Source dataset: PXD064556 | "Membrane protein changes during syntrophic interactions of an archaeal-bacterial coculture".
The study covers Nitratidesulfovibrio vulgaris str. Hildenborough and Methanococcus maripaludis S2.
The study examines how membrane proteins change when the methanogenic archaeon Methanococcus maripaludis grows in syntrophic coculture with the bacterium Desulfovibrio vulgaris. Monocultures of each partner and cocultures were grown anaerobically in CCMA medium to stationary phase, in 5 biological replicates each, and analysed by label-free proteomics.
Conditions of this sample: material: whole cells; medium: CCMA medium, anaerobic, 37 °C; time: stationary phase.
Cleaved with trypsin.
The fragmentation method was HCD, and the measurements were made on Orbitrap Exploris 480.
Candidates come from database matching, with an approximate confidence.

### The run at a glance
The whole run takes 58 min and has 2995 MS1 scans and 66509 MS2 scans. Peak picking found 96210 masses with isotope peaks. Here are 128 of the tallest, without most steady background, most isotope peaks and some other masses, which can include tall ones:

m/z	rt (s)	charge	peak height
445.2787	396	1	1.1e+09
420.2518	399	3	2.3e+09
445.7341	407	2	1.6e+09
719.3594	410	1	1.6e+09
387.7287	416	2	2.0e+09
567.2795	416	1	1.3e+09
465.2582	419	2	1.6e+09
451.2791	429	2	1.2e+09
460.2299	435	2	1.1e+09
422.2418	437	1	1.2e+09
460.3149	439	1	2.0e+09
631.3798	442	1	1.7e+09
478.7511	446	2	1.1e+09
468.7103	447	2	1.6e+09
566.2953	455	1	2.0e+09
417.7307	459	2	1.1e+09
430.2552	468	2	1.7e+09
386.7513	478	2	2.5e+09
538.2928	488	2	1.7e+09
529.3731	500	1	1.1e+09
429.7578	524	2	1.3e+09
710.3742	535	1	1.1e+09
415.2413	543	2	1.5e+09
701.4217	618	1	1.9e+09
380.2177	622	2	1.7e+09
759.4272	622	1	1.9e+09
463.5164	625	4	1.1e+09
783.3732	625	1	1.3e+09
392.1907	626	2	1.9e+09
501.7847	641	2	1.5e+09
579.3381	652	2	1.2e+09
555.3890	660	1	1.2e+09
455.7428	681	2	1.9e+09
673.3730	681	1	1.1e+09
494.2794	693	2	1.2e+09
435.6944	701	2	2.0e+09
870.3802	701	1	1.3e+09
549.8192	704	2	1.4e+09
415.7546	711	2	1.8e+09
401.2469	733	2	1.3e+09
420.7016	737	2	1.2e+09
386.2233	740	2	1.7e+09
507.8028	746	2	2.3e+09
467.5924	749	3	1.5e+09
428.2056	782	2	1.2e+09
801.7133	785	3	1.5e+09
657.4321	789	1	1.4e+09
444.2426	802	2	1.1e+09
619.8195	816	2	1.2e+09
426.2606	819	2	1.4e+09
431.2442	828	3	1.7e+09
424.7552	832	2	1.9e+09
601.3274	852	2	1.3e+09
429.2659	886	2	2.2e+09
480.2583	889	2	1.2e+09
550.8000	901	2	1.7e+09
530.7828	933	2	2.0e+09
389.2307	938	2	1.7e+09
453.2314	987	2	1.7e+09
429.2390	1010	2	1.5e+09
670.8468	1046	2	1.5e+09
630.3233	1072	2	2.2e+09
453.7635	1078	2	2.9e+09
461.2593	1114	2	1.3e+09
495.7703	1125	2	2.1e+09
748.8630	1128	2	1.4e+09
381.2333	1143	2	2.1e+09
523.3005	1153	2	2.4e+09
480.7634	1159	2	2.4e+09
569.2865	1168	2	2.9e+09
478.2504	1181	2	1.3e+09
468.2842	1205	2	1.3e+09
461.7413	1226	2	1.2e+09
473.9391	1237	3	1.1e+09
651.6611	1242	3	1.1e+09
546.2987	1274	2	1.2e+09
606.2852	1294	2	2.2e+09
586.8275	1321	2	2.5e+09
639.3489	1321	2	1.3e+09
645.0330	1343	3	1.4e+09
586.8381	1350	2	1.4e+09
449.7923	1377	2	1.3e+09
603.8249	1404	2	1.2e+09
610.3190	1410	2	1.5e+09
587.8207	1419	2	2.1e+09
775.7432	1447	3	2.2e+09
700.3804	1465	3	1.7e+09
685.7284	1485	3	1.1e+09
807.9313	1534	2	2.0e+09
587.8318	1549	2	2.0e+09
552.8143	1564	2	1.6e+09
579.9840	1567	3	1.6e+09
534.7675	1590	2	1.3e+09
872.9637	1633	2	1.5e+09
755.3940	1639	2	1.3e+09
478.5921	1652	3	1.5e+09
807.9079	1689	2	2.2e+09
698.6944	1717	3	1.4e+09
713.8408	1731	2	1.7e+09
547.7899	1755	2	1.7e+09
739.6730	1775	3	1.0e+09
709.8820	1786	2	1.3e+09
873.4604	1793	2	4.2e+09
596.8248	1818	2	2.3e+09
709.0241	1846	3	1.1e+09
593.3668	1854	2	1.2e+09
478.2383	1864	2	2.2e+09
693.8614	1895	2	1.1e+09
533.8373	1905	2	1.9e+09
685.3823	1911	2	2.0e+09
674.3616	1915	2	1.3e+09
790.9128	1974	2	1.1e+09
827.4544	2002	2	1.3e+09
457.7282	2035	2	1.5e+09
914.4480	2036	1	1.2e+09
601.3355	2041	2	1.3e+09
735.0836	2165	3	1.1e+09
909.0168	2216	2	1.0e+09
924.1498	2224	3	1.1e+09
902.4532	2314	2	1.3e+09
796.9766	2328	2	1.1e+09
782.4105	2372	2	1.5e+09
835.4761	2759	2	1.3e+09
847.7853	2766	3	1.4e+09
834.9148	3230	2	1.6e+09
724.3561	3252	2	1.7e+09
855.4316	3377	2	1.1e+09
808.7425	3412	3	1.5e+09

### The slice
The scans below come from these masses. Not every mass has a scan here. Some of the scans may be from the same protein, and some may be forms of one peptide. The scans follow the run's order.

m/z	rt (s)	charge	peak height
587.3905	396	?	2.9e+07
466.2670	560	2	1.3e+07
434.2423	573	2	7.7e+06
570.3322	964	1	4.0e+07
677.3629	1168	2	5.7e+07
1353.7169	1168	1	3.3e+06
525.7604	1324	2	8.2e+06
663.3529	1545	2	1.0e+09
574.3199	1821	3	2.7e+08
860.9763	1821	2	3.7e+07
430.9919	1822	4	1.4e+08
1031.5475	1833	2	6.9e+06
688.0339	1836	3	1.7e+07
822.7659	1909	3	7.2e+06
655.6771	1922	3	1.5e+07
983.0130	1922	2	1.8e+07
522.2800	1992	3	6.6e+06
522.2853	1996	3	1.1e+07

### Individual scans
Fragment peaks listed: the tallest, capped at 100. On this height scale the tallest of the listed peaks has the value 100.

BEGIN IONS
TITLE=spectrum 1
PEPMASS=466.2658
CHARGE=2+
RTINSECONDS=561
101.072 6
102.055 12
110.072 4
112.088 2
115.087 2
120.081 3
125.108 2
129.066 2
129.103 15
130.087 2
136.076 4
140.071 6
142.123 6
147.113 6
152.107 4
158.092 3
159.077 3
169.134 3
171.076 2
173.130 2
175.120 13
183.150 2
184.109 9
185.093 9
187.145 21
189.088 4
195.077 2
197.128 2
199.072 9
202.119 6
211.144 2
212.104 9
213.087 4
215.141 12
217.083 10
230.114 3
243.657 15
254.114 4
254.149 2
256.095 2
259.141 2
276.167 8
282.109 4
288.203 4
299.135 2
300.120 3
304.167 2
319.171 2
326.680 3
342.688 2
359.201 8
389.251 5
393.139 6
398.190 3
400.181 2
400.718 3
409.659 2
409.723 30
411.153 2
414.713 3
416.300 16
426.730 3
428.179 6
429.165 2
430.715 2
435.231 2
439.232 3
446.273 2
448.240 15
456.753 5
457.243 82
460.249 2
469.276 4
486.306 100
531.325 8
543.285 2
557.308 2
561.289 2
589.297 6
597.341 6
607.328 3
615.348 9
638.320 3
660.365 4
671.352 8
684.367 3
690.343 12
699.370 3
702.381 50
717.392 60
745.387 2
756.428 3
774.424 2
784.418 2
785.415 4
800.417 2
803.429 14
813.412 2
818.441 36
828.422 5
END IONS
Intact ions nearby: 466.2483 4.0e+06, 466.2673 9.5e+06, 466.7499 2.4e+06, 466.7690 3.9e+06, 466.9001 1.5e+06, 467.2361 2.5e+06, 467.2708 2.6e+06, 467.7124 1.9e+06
Fragment assignments: immonium E (102.055); immonium R-17 (112.088); y1-18 (129.103); y1-17 (130.087); y1 (147.113); a2 (187.145); b2-18 (197.128); b2 (215.141); b3-18 (254.149); y6^2 (359.201); y7-18^2 (400.718); y7^2 (409.723); y3 (416.300); y4 (531.325); y5 (660.365); y6 (717.392); b7 (785.415); y7-18 (800.417); y7 (818.441)
Shortlist: {"LTGEDLRK": 0.95}
Likely co-fragmented peptide: QTSEPLTR, 2+, precursor 466.25. Ions: y1 (175.120); b2 (230.114); y2 (276.167); y3 (389.251); y4 (486.306); y5 (615.348); y6 (702.381); y7 (803.429)

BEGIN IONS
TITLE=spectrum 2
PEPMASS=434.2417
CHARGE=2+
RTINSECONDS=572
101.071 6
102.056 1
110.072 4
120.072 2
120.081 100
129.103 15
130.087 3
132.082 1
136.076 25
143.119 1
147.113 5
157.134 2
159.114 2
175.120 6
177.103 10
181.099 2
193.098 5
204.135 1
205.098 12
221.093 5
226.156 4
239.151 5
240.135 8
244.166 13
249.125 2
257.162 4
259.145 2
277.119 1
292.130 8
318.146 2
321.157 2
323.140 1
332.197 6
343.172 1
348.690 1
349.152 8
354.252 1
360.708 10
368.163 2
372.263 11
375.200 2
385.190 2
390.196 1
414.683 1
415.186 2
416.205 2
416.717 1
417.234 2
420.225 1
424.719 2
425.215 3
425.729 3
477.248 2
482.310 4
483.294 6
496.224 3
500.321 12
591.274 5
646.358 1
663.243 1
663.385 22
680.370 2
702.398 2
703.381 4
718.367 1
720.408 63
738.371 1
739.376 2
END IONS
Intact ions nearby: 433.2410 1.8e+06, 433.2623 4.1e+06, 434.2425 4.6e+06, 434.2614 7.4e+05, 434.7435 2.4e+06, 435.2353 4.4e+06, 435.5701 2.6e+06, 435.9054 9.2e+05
Fragment assignments: immonium Q (101.071); immonium F (120.081); y1-18 (129.103); y1-17 (130.087); immonium Y (136.076); y1 (147.113); a2 (177.103); internal GY-28 (193.098); b2 (205.098); internal GY (221.093); y2-18 (226.156); y2 (244.166); internal QK (257.162); internal YQ (292.130); y5^2 (332.197); internal GYQ (349.152); y3-18 (354.252); y6^2 (360.708); b3 (368.163); y3 (372.263); internal YQK (420.225); precursor-17^2 (425.729); internal GYQK (477.248); y4-18 (482.310); y4-17 (483.294); b4 (496.224); y4 (500.321); y5-17 (646.358); y5 (663.385); y6-17 (703.381); y6 (720.408)
Shortlist: {"FGYQKPK": 0.99}

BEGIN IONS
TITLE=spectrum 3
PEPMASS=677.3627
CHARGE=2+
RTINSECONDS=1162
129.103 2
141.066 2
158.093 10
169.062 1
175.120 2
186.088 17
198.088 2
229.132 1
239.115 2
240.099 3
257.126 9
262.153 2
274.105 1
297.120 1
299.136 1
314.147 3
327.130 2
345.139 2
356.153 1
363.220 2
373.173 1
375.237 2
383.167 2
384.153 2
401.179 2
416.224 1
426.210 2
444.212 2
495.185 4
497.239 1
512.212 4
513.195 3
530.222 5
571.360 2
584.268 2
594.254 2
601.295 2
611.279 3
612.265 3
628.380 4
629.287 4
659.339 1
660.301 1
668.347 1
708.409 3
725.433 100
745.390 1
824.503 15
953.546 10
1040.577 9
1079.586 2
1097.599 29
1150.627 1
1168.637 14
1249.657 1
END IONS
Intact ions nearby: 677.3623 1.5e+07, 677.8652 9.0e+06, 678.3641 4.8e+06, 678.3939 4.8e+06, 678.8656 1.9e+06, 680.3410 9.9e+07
Fragment assignments: a2 (158.093); b2-17 (169.062); y1 (175.120); b2 (186.088); a3 (229.132); b3-18 (239.115); b3-17 (240.099); b3 (257.126); y2 (262.153); internal GSE (274.105); b4-17 (297.120); b4 (314.147); internal AGSE (345.139); y7^2 (363.220); internal GSEV (373.173); y3 (375.237); b5-18 (383.167); b5-17 (384.153); b5 (401.179); b6-18 (512.212); b6-17 (513.195); b6 (530.222); y5 (571.360); a7 (601.295); b7-18 (611.279); b7-17 (612.265); y6 (628.380); b7 (629.287); y7-17 (708.409); y7 (725.433); y8 (824.503); y9 (953.546); y10 (1040.577); y11-18 (1079.586); y11 (1097.599); y12-18 (1150.627); y12 (1168.637)
Shortlist: {"NAAGSEVPGPVLSR": 0.99}

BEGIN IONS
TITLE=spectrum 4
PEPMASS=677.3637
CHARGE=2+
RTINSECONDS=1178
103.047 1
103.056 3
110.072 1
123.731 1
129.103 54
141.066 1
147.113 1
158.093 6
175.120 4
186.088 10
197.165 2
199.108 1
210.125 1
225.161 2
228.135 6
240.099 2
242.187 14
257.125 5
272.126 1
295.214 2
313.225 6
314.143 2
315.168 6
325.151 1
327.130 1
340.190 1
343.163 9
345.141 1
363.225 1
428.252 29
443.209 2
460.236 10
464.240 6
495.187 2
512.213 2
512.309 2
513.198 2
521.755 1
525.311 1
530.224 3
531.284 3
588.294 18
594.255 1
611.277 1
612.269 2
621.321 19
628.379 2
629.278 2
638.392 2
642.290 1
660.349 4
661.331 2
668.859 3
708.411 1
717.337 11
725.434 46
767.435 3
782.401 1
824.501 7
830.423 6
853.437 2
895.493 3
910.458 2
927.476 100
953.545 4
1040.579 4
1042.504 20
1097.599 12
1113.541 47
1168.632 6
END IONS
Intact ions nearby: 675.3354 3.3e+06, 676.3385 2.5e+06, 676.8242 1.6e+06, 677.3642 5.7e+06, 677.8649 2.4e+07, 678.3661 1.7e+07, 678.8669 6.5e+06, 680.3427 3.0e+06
The same precursor as scan 3 and at about the same time. Shared peaks include that scan's y1, y6, y7, y8, y9, y10, y11 and y12.
Fragment assignments: a2 (158.093); y1 (175.120); b2 (186.088); b3-17 (240.099); b3 (257.125); internal AGSE (345.141); b6-18 (512.213); b6-17 (513.198); b6 (530.224); b7-18 (611.277); b7-17 (612.269); y6 (628.379); y7-17 (708.411); y7 (725.434); y8 (824.501); y9 (953.545); y10 (1040.579); y11 (1097.599); y12 (1168.632)
Shortlist: {"NAAGSEVPGPVLSR": 0.99}
Likely co-fragmented peptide: LKADPLEGAPMGR, 2+, precursor 677.86. Ions: b2 (242.187); b3 (313.225); b4 (428.252); y4 (460.236); y6 (588.294); b6 (638.392); y7 (717.337); b7 (767.435); y8 (830.423); b9 (895.493); y9 (927.476); y10 (1042.504); y11 (1113.541)

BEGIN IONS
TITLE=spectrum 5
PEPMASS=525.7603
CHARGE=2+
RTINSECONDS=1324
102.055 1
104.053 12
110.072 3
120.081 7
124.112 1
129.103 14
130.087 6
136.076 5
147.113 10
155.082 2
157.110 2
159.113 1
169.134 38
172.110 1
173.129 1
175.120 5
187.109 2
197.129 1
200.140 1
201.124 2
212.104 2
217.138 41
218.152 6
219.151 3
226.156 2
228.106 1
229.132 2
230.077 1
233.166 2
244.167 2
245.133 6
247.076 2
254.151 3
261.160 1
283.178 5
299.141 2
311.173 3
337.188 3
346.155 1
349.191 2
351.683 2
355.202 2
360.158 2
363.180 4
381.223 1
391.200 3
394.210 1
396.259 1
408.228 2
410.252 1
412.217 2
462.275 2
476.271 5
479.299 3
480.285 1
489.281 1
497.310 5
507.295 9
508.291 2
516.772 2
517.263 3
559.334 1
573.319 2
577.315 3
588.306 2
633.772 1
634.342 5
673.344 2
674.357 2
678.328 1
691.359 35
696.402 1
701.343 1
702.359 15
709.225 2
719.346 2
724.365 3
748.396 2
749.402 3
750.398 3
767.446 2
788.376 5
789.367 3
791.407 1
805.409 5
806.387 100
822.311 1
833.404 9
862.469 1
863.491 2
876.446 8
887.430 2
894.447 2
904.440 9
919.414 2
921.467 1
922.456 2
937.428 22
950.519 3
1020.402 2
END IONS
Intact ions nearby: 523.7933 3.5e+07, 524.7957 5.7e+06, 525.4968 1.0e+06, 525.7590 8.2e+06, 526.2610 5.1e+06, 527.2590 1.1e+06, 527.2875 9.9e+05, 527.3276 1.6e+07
Fragment assignments: immonium M (104.053); y1-18 (157.110); y1 (175.120); a2 (217.138); internal DGG (230.077); b2 (245.133); internal MD (247.076); y3-17 (346.155); b3 (360.158); y3 (363.180); y4 (476.271); y5 (577.315); y6 (634.342); y7-18 (673.344); y7 (691.359); y8-18 (788.376); y8-17 (789.367); y8 (806.387); y9-18 (919.414); y9 (937.428)
Shortlist: {"LMDGGTLGMR": 0.99}

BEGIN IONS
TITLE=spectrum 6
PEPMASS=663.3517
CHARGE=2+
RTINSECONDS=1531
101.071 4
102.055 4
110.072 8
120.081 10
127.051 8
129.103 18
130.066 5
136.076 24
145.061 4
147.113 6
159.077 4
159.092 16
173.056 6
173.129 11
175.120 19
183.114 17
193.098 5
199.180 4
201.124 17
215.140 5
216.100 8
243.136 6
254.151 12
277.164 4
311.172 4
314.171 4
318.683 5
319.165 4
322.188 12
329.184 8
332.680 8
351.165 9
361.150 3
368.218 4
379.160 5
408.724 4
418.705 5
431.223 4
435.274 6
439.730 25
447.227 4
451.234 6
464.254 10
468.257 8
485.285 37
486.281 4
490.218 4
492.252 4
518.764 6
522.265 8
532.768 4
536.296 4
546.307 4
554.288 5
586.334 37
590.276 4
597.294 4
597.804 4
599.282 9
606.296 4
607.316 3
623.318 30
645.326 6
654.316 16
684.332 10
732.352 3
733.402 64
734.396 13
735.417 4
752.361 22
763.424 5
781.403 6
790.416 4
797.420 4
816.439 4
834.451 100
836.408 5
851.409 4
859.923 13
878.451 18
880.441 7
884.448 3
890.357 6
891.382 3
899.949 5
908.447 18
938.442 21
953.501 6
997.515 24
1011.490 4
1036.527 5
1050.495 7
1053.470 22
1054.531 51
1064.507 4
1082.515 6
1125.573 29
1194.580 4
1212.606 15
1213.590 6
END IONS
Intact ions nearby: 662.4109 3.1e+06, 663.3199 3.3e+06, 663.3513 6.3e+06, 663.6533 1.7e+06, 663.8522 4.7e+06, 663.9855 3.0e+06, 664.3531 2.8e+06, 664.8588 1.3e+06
Fragment assignments: immonium F (120.081); immonium Y (136.076); internal SA (159.077); a2 (173.129); y1 (175.120); b2-18 (183.114); b2 (201.124); internal SAG (216.100); b3-18 (254.151); b4-18 (311.172); b4 (329.184); internal SAGY (379.160); y7-18^2 (408.724); internal TFTP (447.227); a5 (464.254); y4-17 (468.257); y4 (485.285); b5 (492.252); y9-18^2 (518.764); y10-18^2 (554.288); y5 (586.334); y11-18^2 (597.804); y6 (733.402); y7-18 (816.439); y7 (834.451); y8 (997.515); y9-18 (1036.527); y9 (1054.531); y10 (1125.573); y11 (1212.606)
Shortlist: {"LSAGYTFTPNVR": 0.99}
Likely co-fragmented peptide: GDPPRGQQVDWETAEFR, 3+, precursor 663.32. Ions: b2 (173.056); y2 (322.188); y3 (451.234); y5 (623.318); y6 (752.361); b8 (836.408); y7 (938.442); b10 (1050.495); y8 (1053.470)

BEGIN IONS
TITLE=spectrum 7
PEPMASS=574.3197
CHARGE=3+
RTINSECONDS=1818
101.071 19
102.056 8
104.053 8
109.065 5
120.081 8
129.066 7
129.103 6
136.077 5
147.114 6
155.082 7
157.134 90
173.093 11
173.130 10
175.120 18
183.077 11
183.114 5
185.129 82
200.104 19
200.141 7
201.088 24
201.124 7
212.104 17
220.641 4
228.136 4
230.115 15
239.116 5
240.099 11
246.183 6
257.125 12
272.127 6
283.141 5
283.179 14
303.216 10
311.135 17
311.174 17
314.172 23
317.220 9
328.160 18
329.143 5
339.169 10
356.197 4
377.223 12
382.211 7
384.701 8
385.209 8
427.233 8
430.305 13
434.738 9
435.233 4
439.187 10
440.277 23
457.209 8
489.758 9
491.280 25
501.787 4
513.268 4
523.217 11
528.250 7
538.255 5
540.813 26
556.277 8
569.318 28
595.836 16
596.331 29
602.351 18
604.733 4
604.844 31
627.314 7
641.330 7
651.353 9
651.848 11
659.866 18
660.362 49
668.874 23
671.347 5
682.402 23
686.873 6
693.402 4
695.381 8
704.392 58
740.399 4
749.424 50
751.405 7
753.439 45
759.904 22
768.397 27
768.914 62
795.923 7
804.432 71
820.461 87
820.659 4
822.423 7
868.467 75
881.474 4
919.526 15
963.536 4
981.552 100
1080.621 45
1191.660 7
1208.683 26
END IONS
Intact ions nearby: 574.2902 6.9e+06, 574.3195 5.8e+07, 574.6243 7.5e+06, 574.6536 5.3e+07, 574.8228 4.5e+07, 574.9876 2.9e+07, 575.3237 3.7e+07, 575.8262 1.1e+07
Fragment assignments: immonium Q (101.071); immonium E (102.056); a2 (157.134); internal AE-28 (173.093); y1 (175.120); internal AE-18 (183.077); b2 (185.129); internal AQ (200.104); internal QV-28 (200.141); internal AE (201.088); y3^2 (220.641); internal QV (228.136); internal QQ (257.125); internal AEA (272.127); y2 (303.216); b3 (314.172); internal QQV (356.197); y6^2 (377.223); b4 (385.209); internal AQQV (427.233); y7^2 (434.738); y3 (440.277); internal EAQQ (457.209); y8^2 (491.280); b5 (513.268); y9^2 (540.813); y4 (569.318); y10-18^2 (595.836); y10-17^2 (596.331); y10^2 (604.844); b6 (641.330); y11-18^2 (659.866); y11-17^2 (660.362); y11^2 (668.874); y5 (682.402); y12-18^2 (695.381); y12^2 (704.392); b7 (740.399); y6 (753.439); y13-18^2 (759.904); y13^2 (768.914); y14-17^2 (795.923); y14^2 (804.432); y7 (868.467); y8-18 (963.536); y8 (981.552); y9 (1080.621); y10-17 (1191.660); y10 (1208.683)
Shortlist: {"LAEAQQVLDALEHKR": 0.99}
Likely co-fragmented peptide: GATVAFGDIGLK, 2+, precursor 574.82. Ions: b2 (129.066); y1 (147.114); b3 (230.115); y3 (317.220); y4 (430.305); y6 (602.351); y7 (749.424); y8 (820.461); y9 (919.526)

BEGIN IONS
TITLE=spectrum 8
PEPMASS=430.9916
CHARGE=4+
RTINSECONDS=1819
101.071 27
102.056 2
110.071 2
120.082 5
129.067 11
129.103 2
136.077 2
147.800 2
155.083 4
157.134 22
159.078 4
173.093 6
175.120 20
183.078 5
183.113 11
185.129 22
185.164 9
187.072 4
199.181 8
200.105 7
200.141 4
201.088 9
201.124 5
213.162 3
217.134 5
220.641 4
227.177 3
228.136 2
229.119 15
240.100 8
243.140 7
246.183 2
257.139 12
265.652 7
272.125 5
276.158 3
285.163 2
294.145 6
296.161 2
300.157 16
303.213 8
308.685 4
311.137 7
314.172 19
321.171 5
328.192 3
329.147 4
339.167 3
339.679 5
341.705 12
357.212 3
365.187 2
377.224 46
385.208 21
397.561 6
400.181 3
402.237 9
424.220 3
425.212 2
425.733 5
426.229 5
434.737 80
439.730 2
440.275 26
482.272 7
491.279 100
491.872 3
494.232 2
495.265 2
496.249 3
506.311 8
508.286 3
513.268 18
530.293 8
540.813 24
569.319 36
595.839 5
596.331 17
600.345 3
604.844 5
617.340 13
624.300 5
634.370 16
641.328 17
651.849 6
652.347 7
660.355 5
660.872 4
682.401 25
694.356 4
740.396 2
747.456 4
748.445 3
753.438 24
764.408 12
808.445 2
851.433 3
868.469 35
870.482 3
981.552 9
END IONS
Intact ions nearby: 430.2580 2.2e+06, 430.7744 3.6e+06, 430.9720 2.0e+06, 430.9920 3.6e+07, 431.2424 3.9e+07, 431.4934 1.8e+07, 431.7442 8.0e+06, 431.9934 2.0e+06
Same neutral mass as scan 7, at another charge and at about the same time. Recurring here: scan 7's y6, y6^2, y7, y7^2, y8, y8^2, y9^2 and y10^2.
Fragment assignments: immonium Q (101.071); immonium E (102.056); immonium H (110.071); a2 (157.134); internal DA-28 (159.078); internal AE-28 (173.093); y1 (175.120); internal AE-18 (183.078); b2 (185.129); internal VL-28 (185.164); internal DA (187.072); internal AQ (200.105); internal AE (201.088); internal LD-28 (201.124); internal VL (213.162); y3^2 (220.641); y5^3 (228.136); internal LD (229.119); internal AEA (272.125); y4-18^2 (276.158); y4^2 (285.163); b3-18 (296.161); internal LDA (300.157); y2 (303.213); internal EAQ-18 (311.137); b3 (314.172); internal EAQ (329.147); y5^2 (341.705); a4 (357.212); y6^2 (377.224); b4 (385.208); y7-18^2 (425.733); y7^2 (434.737); y3 (440.275); y8-18^2 (482.272); y8^2 (491.279); internal LEHK (508.286); b5 (513.268); y9^2 (540.813); y4 (569.319); y10-18^2 (595.839); y10-17^2 (596.331); y10^2 (604.844); b6-17 (624.300); b6 (641.328); y11-17^2 (660.355); y5 (682.401); b7 (740.396); y6 (753.438); y7-17 (851.433); y7 (868.469); y8 (981.552)
Shortlist: {"LAEAQQVLDALEHKR": 0.99}

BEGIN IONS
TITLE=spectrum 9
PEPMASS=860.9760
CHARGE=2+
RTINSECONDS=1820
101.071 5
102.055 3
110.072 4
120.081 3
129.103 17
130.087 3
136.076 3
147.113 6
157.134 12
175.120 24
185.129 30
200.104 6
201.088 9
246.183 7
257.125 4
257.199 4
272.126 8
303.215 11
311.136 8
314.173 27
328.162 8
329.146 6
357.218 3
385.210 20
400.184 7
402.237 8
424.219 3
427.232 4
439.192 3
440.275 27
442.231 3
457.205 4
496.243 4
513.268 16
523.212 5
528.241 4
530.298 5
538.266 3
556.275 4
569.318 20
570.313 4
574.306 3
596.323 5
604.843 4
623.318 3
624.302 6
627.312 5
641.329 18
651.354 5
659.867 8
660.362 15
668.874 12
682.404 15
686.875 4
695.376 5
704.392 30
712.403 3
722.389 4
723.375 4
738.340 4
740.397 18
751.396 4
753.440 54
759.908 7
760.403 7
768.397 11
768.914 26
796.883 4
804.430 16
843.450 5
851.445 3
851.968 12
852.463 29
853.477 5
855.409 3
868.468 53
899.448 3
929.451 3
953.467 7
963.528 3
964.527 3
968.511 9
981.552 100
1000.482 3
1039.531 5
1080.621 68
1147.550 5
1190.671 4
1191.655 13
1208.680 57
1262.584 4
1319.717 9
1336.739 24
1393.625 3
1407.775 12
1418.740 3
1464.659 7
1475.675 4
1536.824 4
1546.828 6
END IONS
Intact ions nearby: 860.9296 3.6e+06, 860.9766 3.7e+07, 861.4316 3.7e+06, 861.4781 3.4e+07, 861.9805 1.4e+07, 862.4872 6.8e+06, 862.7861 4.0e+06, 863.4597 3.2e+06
The same neutral mass as scan 8, at another charge and at about the same time. The peaks in common include scan 8's y2, y3, y4, y5, y6, y7, y8 and y10^2.
Fragment assignments: immonium Q (101.071); immonium E (102.055); immonium H (110.072); a2 (157.134); y1 (175.120); b2 (185.129); internal AQ (200.104); internal AE (201.088); internal QQ (257.125); internal AEA (272.126); y2 (303.215); internal EAQ-18 (311.136); b3 (314.173); internal AQQ (328.162); internal EAQ (329.146); b4 (385.210); internal AEAQ (400.184); internal AQQV (427.232); y3 (440.275); internal EAQQ (457.205); b5-17 (496.243); b5 (513.268); y4 (569.318); y10^2 (604.843); b6-18 (623.318); b6-17 (624.302); b6 (641.329); y11-18^2 (659.867); y11-17^2 (660.362); y11^2 (668.874); y5 (682.404); y12^2 (704.392); a7 (712.403); b7-18 (722.389); b7-17 (723.375); b7 (740.397); y6 (753.440); y13-18^2 (759.908); y13-17^2 (760.403); y13^2 (768.914); y14^2 (804.430); y7-17 (851.445); precursor-18^2 (851.968); precursor-17^2 (852.463); b8 (853.477); y7 (868.468); y8-17 (964.527); b9 (968.511); y8 (981.552); y9 (1080.621); y10-18 (1190.671); y10-17 (1191.655); y10 (1208.680); y11-17 (1319.717); y11 (1336.739); y12 (1407.775); b13 (1418.740); y13 (1536.824); b14 (1546.828)
Shortlist: {"LAEAQQVLDALEHKR": 0.99}

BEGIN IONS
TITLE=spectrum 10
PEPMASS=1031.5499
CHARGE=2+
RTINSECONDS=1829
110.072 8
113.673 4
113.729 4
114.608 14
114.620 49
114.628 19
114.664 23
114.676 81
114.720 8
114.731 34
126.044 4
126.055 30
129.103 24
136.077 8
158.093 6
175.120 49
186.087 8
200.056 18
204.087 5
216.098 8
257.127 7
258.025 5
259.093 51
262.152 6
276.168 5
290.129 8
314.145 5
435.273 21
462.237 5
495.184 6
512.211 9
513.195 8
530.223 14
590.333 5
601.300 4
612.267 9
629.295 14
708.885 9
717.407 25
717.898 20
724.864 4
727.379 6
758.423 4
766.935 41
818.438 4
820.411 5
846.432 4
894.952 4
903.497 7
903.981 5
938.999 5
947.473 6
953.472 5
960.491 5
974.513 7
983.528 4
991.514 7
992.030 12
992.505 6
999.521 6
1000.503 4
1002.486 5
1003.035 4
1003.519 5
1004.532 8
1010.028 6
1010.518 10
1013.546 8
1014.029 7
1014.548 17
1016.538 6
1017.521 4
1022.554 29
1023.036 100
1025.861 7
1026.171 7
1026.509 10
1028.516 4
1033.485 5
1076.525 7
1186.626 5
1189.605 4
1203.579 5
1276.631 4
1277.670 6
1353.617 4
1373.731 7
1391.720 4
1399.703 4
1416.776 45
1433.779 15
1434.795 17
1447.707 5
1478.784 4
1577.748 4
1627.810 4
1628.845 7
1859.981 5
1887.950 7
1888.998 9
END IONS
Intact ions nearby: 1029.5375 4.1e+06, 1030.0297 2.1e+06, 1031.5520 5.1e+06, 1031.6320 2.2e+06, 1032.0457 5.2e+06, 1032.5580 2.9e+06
Relative to scan 4, this peptide measures about 708.37 Da heavier. Shared peaks include that scan's b2, b3, b6 and y1. Moved by the same mass: that scan's y7 to 1433.779 (y12 here).
Fragment assignments: immonium Y (136.077); a2 (158.093); y1 (175.120); b2 (186.087); internal AGS (216.098); b3 (257.127); b4 (314.145); y3 (435.273); b6-18 (512.211); b6-17 (513.195); b6 (530.223); a7 (601.300); b7-17 (612.267); b7 (629.295); y12-17^2 (708.885); y12^2 (717.407); y5 (727.379); y13-17^2 (758.423); y13^2 (766.935); y16-17^2 (894.952); y16^2 (903.497); y17^2 (938.999); y7-17 (953.472); y18^2 (974.513); precursor-18^2 (1022.554); precursor-17^2 (1023.036); y12-17 (1416.776); y12 (1433.779); b16 (1627.810); y17-17 (1859.981); b18 (1887.950)
Shortlist: {"NAAGSEVPGPVLSRYEFIR": 0.99}

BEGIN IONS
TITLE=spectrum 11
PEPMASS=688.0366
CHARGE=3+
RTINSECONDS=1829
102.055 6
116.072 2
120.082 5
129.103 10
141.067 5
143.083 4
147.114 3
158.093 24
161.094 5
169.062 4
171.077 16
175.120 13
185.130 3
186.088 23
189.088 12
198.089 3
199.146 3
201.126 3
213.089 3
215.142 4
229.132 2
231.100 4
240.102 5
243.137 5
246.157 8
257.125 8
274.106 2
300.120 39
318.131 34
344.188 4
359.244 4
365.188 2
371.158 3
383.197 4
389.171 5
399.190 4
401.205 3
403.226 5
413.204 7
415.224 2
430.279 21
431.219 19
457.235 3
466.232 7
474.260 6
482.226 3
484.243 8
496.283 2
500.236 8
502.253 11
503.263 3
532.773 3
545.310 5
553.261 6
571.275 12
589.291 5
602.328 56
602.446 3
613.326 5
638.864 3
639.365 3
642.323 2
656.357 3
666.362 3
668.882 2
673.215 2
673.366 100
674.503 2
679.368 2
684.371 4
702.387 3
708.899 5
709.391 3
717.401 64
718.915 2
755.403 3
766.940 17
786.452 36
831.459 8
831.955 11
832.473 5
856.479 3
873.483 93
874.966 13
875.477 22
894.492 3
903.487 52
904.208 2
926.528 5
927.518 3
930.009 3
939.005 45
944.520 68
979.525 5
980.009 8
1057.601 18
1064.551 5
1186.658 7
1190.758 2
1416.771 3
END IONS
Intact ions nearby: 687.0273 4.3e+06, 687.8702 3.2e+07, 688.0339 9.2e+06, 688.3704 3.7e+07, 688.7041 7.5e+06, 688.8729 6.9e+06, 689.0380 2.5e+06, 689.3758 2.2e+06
Same neutral mass as scan 10, in a different charge state and at about the same time. The peaks in common include that scan's b2, b3, y1, y12^2, y13^2, y16^2 and y17^2.
Fragment assignments: immonium E (102.055); immonium F (120.082); a2 (158.093); b2-17 (169.062); y1 (175.120); b2 (186.088); a3 (229.132); b3-17 (240.102); b3 (257.125); internal GSE (274.106); internal EVPG (383.197); internal SEVP (413.204); y11^2 (668.882); y12^2 (717.401); y13^2 (766.940); y14^2 (831.459); y14^2+i (831.955); y15^2 (874.966); y16^2 (903.487); y17^2 (939.005); y12-17 (1416.771)
Shortlist: {"NAAGSEVPGPVLSRYEFIR": 0.90}
Likely co-fragmented peptide: STELASIAGDALAR, 2+, precursor 687.87. Ions: b2 (189.088); y2 (246.157); b3 (318.131); y3 (359.244); y4 (430.279); b4 (431.219); b5 (502.253); y5 (545.310); y6 (602.328); y7 (673.366); y8 (786.452); y9 (873.483); y10 (944.520); y11 (1057.601)

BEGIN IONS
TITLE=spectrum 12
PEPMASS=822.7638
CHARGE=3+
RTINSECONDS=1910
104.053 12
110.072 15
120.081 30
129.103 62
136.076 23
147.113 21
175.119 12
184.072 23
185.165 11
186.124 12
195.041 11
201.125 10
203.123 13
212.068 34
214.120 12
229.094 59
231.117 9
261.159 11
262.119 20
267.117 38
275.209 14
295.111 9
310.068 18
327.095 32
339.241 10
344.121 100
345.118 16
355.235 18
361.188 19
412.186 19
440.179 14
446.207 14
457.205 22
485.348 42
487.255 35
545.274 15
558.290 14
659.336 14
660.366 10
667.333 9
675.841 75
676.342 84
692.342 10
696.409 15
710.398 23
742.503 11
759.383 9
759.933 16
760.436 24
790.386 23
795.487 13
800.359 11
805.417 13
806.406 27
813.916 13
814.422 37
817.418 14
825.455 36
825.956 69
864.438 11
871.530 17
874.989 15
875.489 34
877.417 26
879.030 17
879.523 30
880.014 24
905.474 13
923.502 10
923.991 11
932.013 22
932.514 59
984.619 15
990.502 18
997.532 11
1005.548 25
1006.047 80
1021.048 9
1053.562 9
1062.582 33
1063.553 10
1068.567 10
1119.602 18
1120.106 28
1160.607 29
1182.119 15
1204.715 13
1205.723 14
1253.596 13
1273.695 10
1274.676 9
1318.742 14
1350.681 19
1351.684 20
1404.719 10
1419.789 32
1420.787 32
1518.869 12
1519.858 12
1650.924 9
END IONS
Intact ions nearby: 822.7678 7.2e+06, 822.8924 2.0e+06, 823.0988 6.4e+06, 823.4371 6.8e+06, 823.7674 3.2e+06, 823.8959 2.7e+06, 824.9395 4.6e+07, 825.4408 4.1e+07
Fragment assignments: immonium M (104.053); immonium F (120.081); y1-18 (129.103); immonium Y (136.076); y1 (147.113); b2-17 (212.068); b2 (229.094); y2 (275.209); b3-17 (327.095); internal PLK (339.241); b3 (344.121); internal FNV (361.188); b4-17 (440.179); internal MVTN (446.207); b4 (457.205); y4 (485.348); y12^2 (710.398); y13^2 (759.933); y13^2+i (760.436); b7-17 (800.359); y14^2 (825.455); y14^2+i (825.956); y7 (871.530); y15^2 (874.989); y16-17^2 (923.502); y16^2 (932.013); y8 (984.619); y17^2 (1005.548); y19^2 (1119.602); y19^2+i (1120.106); y11 (1318.742); y12 (1419.789); y12+i (1420.787); y13 (1518.869)
Shortlist: {"NNDLFNVMVTNGYIEKEPLKK": 0.99}

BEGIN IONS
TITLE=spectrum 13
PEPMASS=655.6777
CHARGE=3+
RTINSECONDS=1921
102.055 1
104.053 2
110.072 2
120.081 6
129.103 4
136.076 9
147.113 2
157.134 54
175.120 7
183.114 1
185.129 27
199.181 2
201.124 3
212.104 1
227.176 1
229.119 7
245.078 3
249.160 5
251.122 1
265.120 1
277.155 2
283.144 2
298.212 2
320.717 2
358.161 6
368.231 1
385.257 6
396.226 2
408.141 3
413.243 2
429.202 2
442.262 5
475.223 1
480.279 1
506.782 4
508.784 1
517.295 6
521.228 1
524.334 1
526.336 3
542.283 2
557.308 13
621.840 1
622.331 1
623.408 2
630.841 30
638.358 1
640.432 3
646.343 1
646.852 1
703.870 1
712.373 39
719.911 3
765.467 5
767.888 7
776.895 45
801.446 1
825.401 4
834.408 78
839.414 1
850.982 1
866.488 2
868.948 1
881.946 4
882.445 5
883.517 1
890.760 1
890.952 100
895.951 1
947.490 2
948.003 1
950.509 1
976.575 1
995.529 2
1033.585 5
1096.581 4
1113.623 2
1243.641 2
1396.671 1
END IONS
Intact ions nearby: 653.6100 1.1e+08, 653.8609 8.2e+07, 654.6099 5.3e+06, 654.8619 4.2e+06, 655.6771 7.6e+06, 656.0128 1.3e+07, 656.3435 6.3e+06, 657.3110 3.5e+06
Fragment assignments: immonium E (102.055); immonium F (120.081); immonium Y (136.076); a2 (157.134); y1 (175.120); b2 (185.129); internal IL-28 (199.181); internal LD-28 (201.124); internal IL (227.176); internal LD (229.119); internal DE (245.078); b3 (298.212); y5^2 (320.717); internal LDE (358.161); y3-17 (368.231); y3 (385.257); internal DEY (408.141); b4 (413.243); y7^2 (442.262); y8^2 (506.782); internal LDEY (521.228); y4-17 (524.334); b5 (542.283); y9^2 (557.308); y10-18^2 (621.840); y10-17^2 (622.331); y5-17 (623.408); y10^2 (630.841); y5 (640.432); y11^2 (712.373); y12-18^2 (767.888); y12^2 (776.895); y13-18^2 (825.401); y13^2 (834.408); b14^2 (839.414); y7-17 (866.488); y14-18^2 (881.946); y14-17^2 (882.445); y7 (883.517); y14^2 (890.952); b15^2 (895.951); y15^2 (947.490); y8-17 (995.529); y9-17 (1096.581); y10-17 (1243.641)
Shortlist: {"AILDEYFTENEVRPIR": 0.99}

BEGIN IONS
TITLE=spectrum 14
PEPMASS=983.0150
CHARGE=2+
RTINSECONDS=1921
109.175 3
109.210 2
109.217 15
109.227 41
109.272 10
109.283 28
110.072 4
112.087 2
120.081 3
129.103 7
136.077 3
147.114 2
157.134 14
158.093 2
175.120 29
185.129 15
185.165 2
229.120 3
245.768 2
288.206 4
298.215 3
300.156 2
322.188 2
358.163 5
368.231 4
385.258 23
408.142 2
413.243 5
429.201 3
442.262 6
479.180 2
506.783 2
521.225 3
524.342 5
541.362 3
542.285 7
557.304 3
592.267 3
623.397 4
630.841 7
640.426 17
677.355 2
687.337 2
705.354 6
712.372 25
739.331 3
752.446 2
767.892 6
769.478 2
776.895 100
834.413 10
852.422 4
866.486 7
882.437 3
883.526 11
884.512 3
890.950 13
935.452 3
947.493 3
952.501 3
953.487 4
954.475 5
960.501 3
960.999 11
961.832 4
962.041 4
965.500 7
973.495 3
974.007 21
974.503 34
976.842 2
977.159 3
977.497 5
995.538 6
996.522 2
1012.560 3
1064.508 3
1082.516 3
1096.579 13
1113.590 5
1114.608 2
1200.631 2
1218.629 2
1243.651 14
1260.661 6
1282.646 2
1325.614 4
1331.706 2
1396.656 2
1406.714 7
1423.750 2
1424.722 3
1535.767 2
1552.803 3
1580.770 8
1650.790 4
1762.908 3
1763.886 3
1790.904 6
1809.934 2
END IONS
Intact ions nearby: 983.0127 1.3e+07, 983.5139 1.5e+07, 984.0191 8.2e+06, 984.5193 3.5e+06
The same neutral mass as scan 13, at another charge and at about the same time. Recurring here: scan 13's y8^2, y9^2, y10^2, y11^2, y12^2, y13^2, y14^2 and y15^2.
Fragment assignments: immonium R-17 (112.087); immonium F (120.081); immonium Y (136.077); a2 (157.134); y1-17 (158.093); y1 (175.120); b2 (185.129); internal LD (229.120); y2 (288.206); b3 (298.215); internal LDE (358.163); y3-17 (368.231); y3 (385.258); internal DEY (408.142); b4 (413.243); y8^2 (506.783); internal LDEY (521.225); y4-17 (524.342); y4 (541.362); b5 (542.285); y9^2 (557.304); y5-17 (623.397); y10^2 (630.841); y5 (640.426); a6 (677.355); b6-18 (687.337); b6 (705.354); y11^2 (712.372); y6-17 (752.446); y12-18^2 (767.892); y6 (769.478); y12^2 (776.895); y13^2 (834.413); b7 (852.422); y7-17 (866.486); y14-17^2 (882.437); y7 (883.526); y14^2 (890.950); b8-18 (935.452); y15^2 (947.493); precursor-18^2 (974.007); precursor-17^2 (974.503); y8-17 (995.538); y8 (1012.560); b9-18 (1064.508); b9 (1082.516); y9-17 (1096.579); y9 (1113.590); y10-17 (1243.651); y10 (1260.661); b11 (1325.614); y11-17 (1406.714); y11 (1423.750); y12-17 (1535.767); y12 (1552.803); b13 (1580.770); y13-17 (1650.790); y14-18 (1762.908); y14-17 (1763.886); b15 (1790.904)
Shortlist: {"AILDEYFTENEVRPIR": 0.99}

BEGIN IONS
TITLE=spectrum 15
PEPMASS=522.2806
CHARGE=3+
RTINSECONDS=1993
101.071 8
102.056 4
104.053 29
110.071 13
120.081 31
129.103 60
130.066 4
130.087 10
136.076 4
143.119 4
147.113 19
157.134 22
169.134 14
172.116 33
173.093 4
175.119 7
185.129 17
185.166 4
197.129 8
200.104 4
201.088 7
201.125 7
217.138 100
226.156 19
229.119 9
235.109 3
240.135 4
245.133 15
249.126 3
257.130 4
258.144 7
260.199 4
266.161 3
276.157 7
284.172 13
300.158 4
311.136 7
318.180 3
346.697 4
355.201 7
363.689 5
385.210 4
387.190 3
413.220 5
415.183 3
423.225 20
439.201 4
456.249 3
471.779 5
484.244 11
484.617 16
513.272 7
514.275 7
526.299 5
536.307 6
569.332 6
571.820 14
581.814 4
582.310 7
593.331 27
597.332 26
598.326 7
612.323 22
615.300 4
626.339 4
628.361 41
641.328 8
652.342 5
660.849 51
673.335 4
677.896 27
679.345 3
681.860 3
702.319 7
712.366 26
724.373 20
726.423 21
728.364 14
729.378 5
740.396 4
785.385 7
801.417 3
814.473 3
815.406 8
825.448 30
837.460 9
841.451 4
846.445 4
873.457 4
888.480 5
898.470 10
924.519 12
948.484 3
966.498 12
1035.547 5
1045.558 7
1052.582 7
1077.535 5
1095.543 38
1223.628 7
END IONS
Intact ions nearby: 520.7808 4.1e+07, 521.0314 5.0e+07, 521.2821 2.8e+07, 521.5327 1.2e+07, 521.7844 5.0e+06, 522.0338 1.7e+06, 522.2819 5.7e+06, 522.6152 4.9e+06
Against scan 7, the neutral mass is about 156.12 Da lighter. Shared peaks include scan 7's b2, b4, b5, b6 and b7. Moved by the same mass: scan 7's y6 to 597.332 (y5 here), y7 to 712.366 (y6 here), y8 to 825.448 (y7 here), y9 to 924.519 (y8 here), y10 to 1052.582 (y9 here).
Fragment assignments: immonium Q (101.071); immonium E (102.056); immonium H (110.071); y1-18 (129.103); y1-17 (130.087); y1 (147.113); a2 (157.134); b2 (185.129); y2-18 (266.161); y2 (284.172); internal LDA (300.158); b4 (385.210); y3 (413.220); internal QVLD (456.249); b5 (513.272); y4 (526.299); y10-18^2 (581.814); y10-17^2 (582.310); y5 (597.332); y11^2 (626.339); b6 (641.328); y12-18^2 (681.860); y6 (712.366); b7 (740.396); y7 (825.448); y8 (924.519); y9-17 (1035.547); y9 (1052.582)
Shortlist: {"LAEAQQVLDALEHK": 0.90}
Likely co-fragmented peptide: MIPKEEIMGIFEK, 3+, precursor 522.28. Ions: b2 (245.133); y2 (276.157); y3 (423.225); y4 (536.307); y5 (593.331); y6 (724.373); b6 (728.364); y7 (837.460); b7 (841.451); y8 (966.498); y9 (1095.543)

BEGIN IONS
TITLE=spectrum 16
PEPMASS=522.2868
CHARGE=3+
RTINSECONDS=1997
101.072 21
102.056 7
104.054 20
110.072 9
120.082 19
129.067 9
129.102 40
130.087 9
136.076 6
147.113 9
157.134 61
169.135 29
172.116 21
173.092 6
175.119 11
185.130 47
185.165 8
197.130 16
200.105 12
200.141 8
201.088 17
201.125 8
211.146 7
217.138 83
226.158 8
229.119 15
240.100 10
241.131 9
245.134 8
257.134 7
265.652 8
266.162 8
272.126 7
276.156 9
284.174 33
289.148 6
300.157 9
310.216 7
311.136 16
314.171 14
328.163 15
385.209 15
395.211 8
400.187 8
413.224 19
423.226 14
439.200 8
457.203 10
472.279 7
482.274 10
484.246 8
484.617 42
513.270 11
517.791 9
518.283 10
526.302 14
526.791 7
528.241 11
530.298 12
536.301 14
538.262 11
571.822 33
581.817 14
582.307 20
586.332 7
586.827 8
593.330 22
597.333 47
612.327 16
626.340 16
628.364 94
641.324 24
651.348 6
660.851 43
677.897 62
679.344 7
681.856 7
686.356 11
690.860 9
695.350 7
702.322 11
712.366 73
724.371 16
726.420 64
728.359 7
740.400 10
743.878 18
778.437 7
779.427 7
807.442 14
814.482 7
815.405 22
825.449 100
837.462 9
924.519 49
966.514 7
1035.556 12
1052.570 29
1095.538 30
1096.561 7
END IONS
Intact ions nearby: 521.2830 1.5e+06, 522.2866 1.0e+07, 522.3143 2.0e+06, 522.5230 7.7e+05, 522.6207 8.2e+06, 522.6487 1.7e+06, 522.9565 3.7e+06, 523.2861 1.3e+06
Same precursor as scan 15 and at about the same time. Recurring here: scan 15's y2, y4, y5, y6, y7, y8, y9 and y11^2.
Fragment assignments: immonium Q (101.072); immonium E (102.056); immonium H (110.072); y1-18 (129.102); y1-17 (130.087); y1 (147.113); a2 (157.134); b2 (185.130); y2-18 (266.162); internal AEA (272.126); y2 (284.174); internal LDA (300.157); b3 (314.171); internal AQQ (328.163); b4 (385.209); y3-18 (395.211); internal AEAQ (400.187); y7^2 (413.224); internal EAQQ (457.203); b5 (513.270); y9-18^2 (517.791); y9-17^2 (518.283); y4 (526.302); y9^2 (526.791); y10-18^2 (581.817); y10-17^2 (582.307); y5 (597.333); y11^2 (626.340); b6 (641.324); y12-18^2 (681.856); y12^2 (690.860); y6 (712.366); b7 (740.400); y7-18 (807.442); y7 (825.449); y8 (924.519); y9-17 (1035.556); y9 (1052.570)
Shortlist: {"LAEAQQVLDALEHK": 0.99}

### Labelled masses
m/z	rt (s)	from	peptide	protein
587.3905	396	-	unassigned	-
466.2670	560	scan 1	LTGEDLRK	hupD
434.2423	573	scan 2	FGYQKPK	MoaA/nifB/pqqE family (Q6LZS9)
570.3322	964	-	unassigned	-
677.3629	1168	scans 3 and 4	NAAGSEVPGPVLSR	Uncharacterized protein (Q72C29)
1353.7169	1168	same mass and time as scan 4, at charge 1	NAAGSEVPGPVLSR	Uncharacterized protein (Q72C29)
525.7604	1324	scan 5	LMDGGTLGMR	hupD
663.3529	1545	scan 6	LSAGYTFTPNVR	hupD
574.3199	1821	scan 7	LAEAQQVLDALEHKR	Uncharacterized protein (Q72C29)
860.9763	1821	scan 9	LAEAQQVLDALEHKR	Uncharacterized protein (Q72C29)
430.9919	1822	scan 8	LAEAQQVLDALEHKR	Uncharacterized protein (Q72C29)
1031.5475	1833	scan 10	NAAGSEVPGPVLSRYEFIR	Uncharacterized protein (Q72C29)
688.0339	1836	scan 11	NAAGSEVPGPVLSRYEFIR	Uncharacterized protein (Q72C29)
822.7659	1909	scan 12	NNDLFNVMVTNGYIEKEPLKK	MoaA/nifB/pqqE family (Q6LZS9)
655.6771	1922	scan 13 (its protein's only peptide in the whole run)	AILDEYFTENEVRPIR	HesB-like domain (A0A0H3A998) (rests on one peptide)
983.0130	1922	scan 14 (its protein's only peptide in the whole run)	AILDEYFTENEVRPIR	HesB-like domain (A0A0H3A998) (rests on one peptide)
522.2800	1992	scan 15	LAEAQQVLDALEHK	Uncharacterized protein (Q72C29)
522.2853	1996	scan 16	LAEAQQVLDALEHK	Uncharacterized protein (Q72C29)

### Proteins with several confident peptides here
- Scans 1, 5 and 6: 3 peptides of Hydrogenase expression/formation protein HupD (hupD, Q72AR9, Nitratidesulfovibrio vulgaris). These scans cover residues 30-51 and 80-87 of its 165 residues.
- Scans 2 and 12: 2 peptides of MoaA/nifB/pqqE family (MMP0544, Q6LZS9, Methanococcus maripaludis). These scans cover residues 148-168 and 307-313 of its 336 residues.
- Scans 3, 4, 7, 8, 9, 10, 11, 15 and 16: 4 peptides of Uncharacterized protein (DVU_1455, Q72C29, Nitratidesulfovibrio vulgaris). These scans cover residues 153-186 of its 247 residues.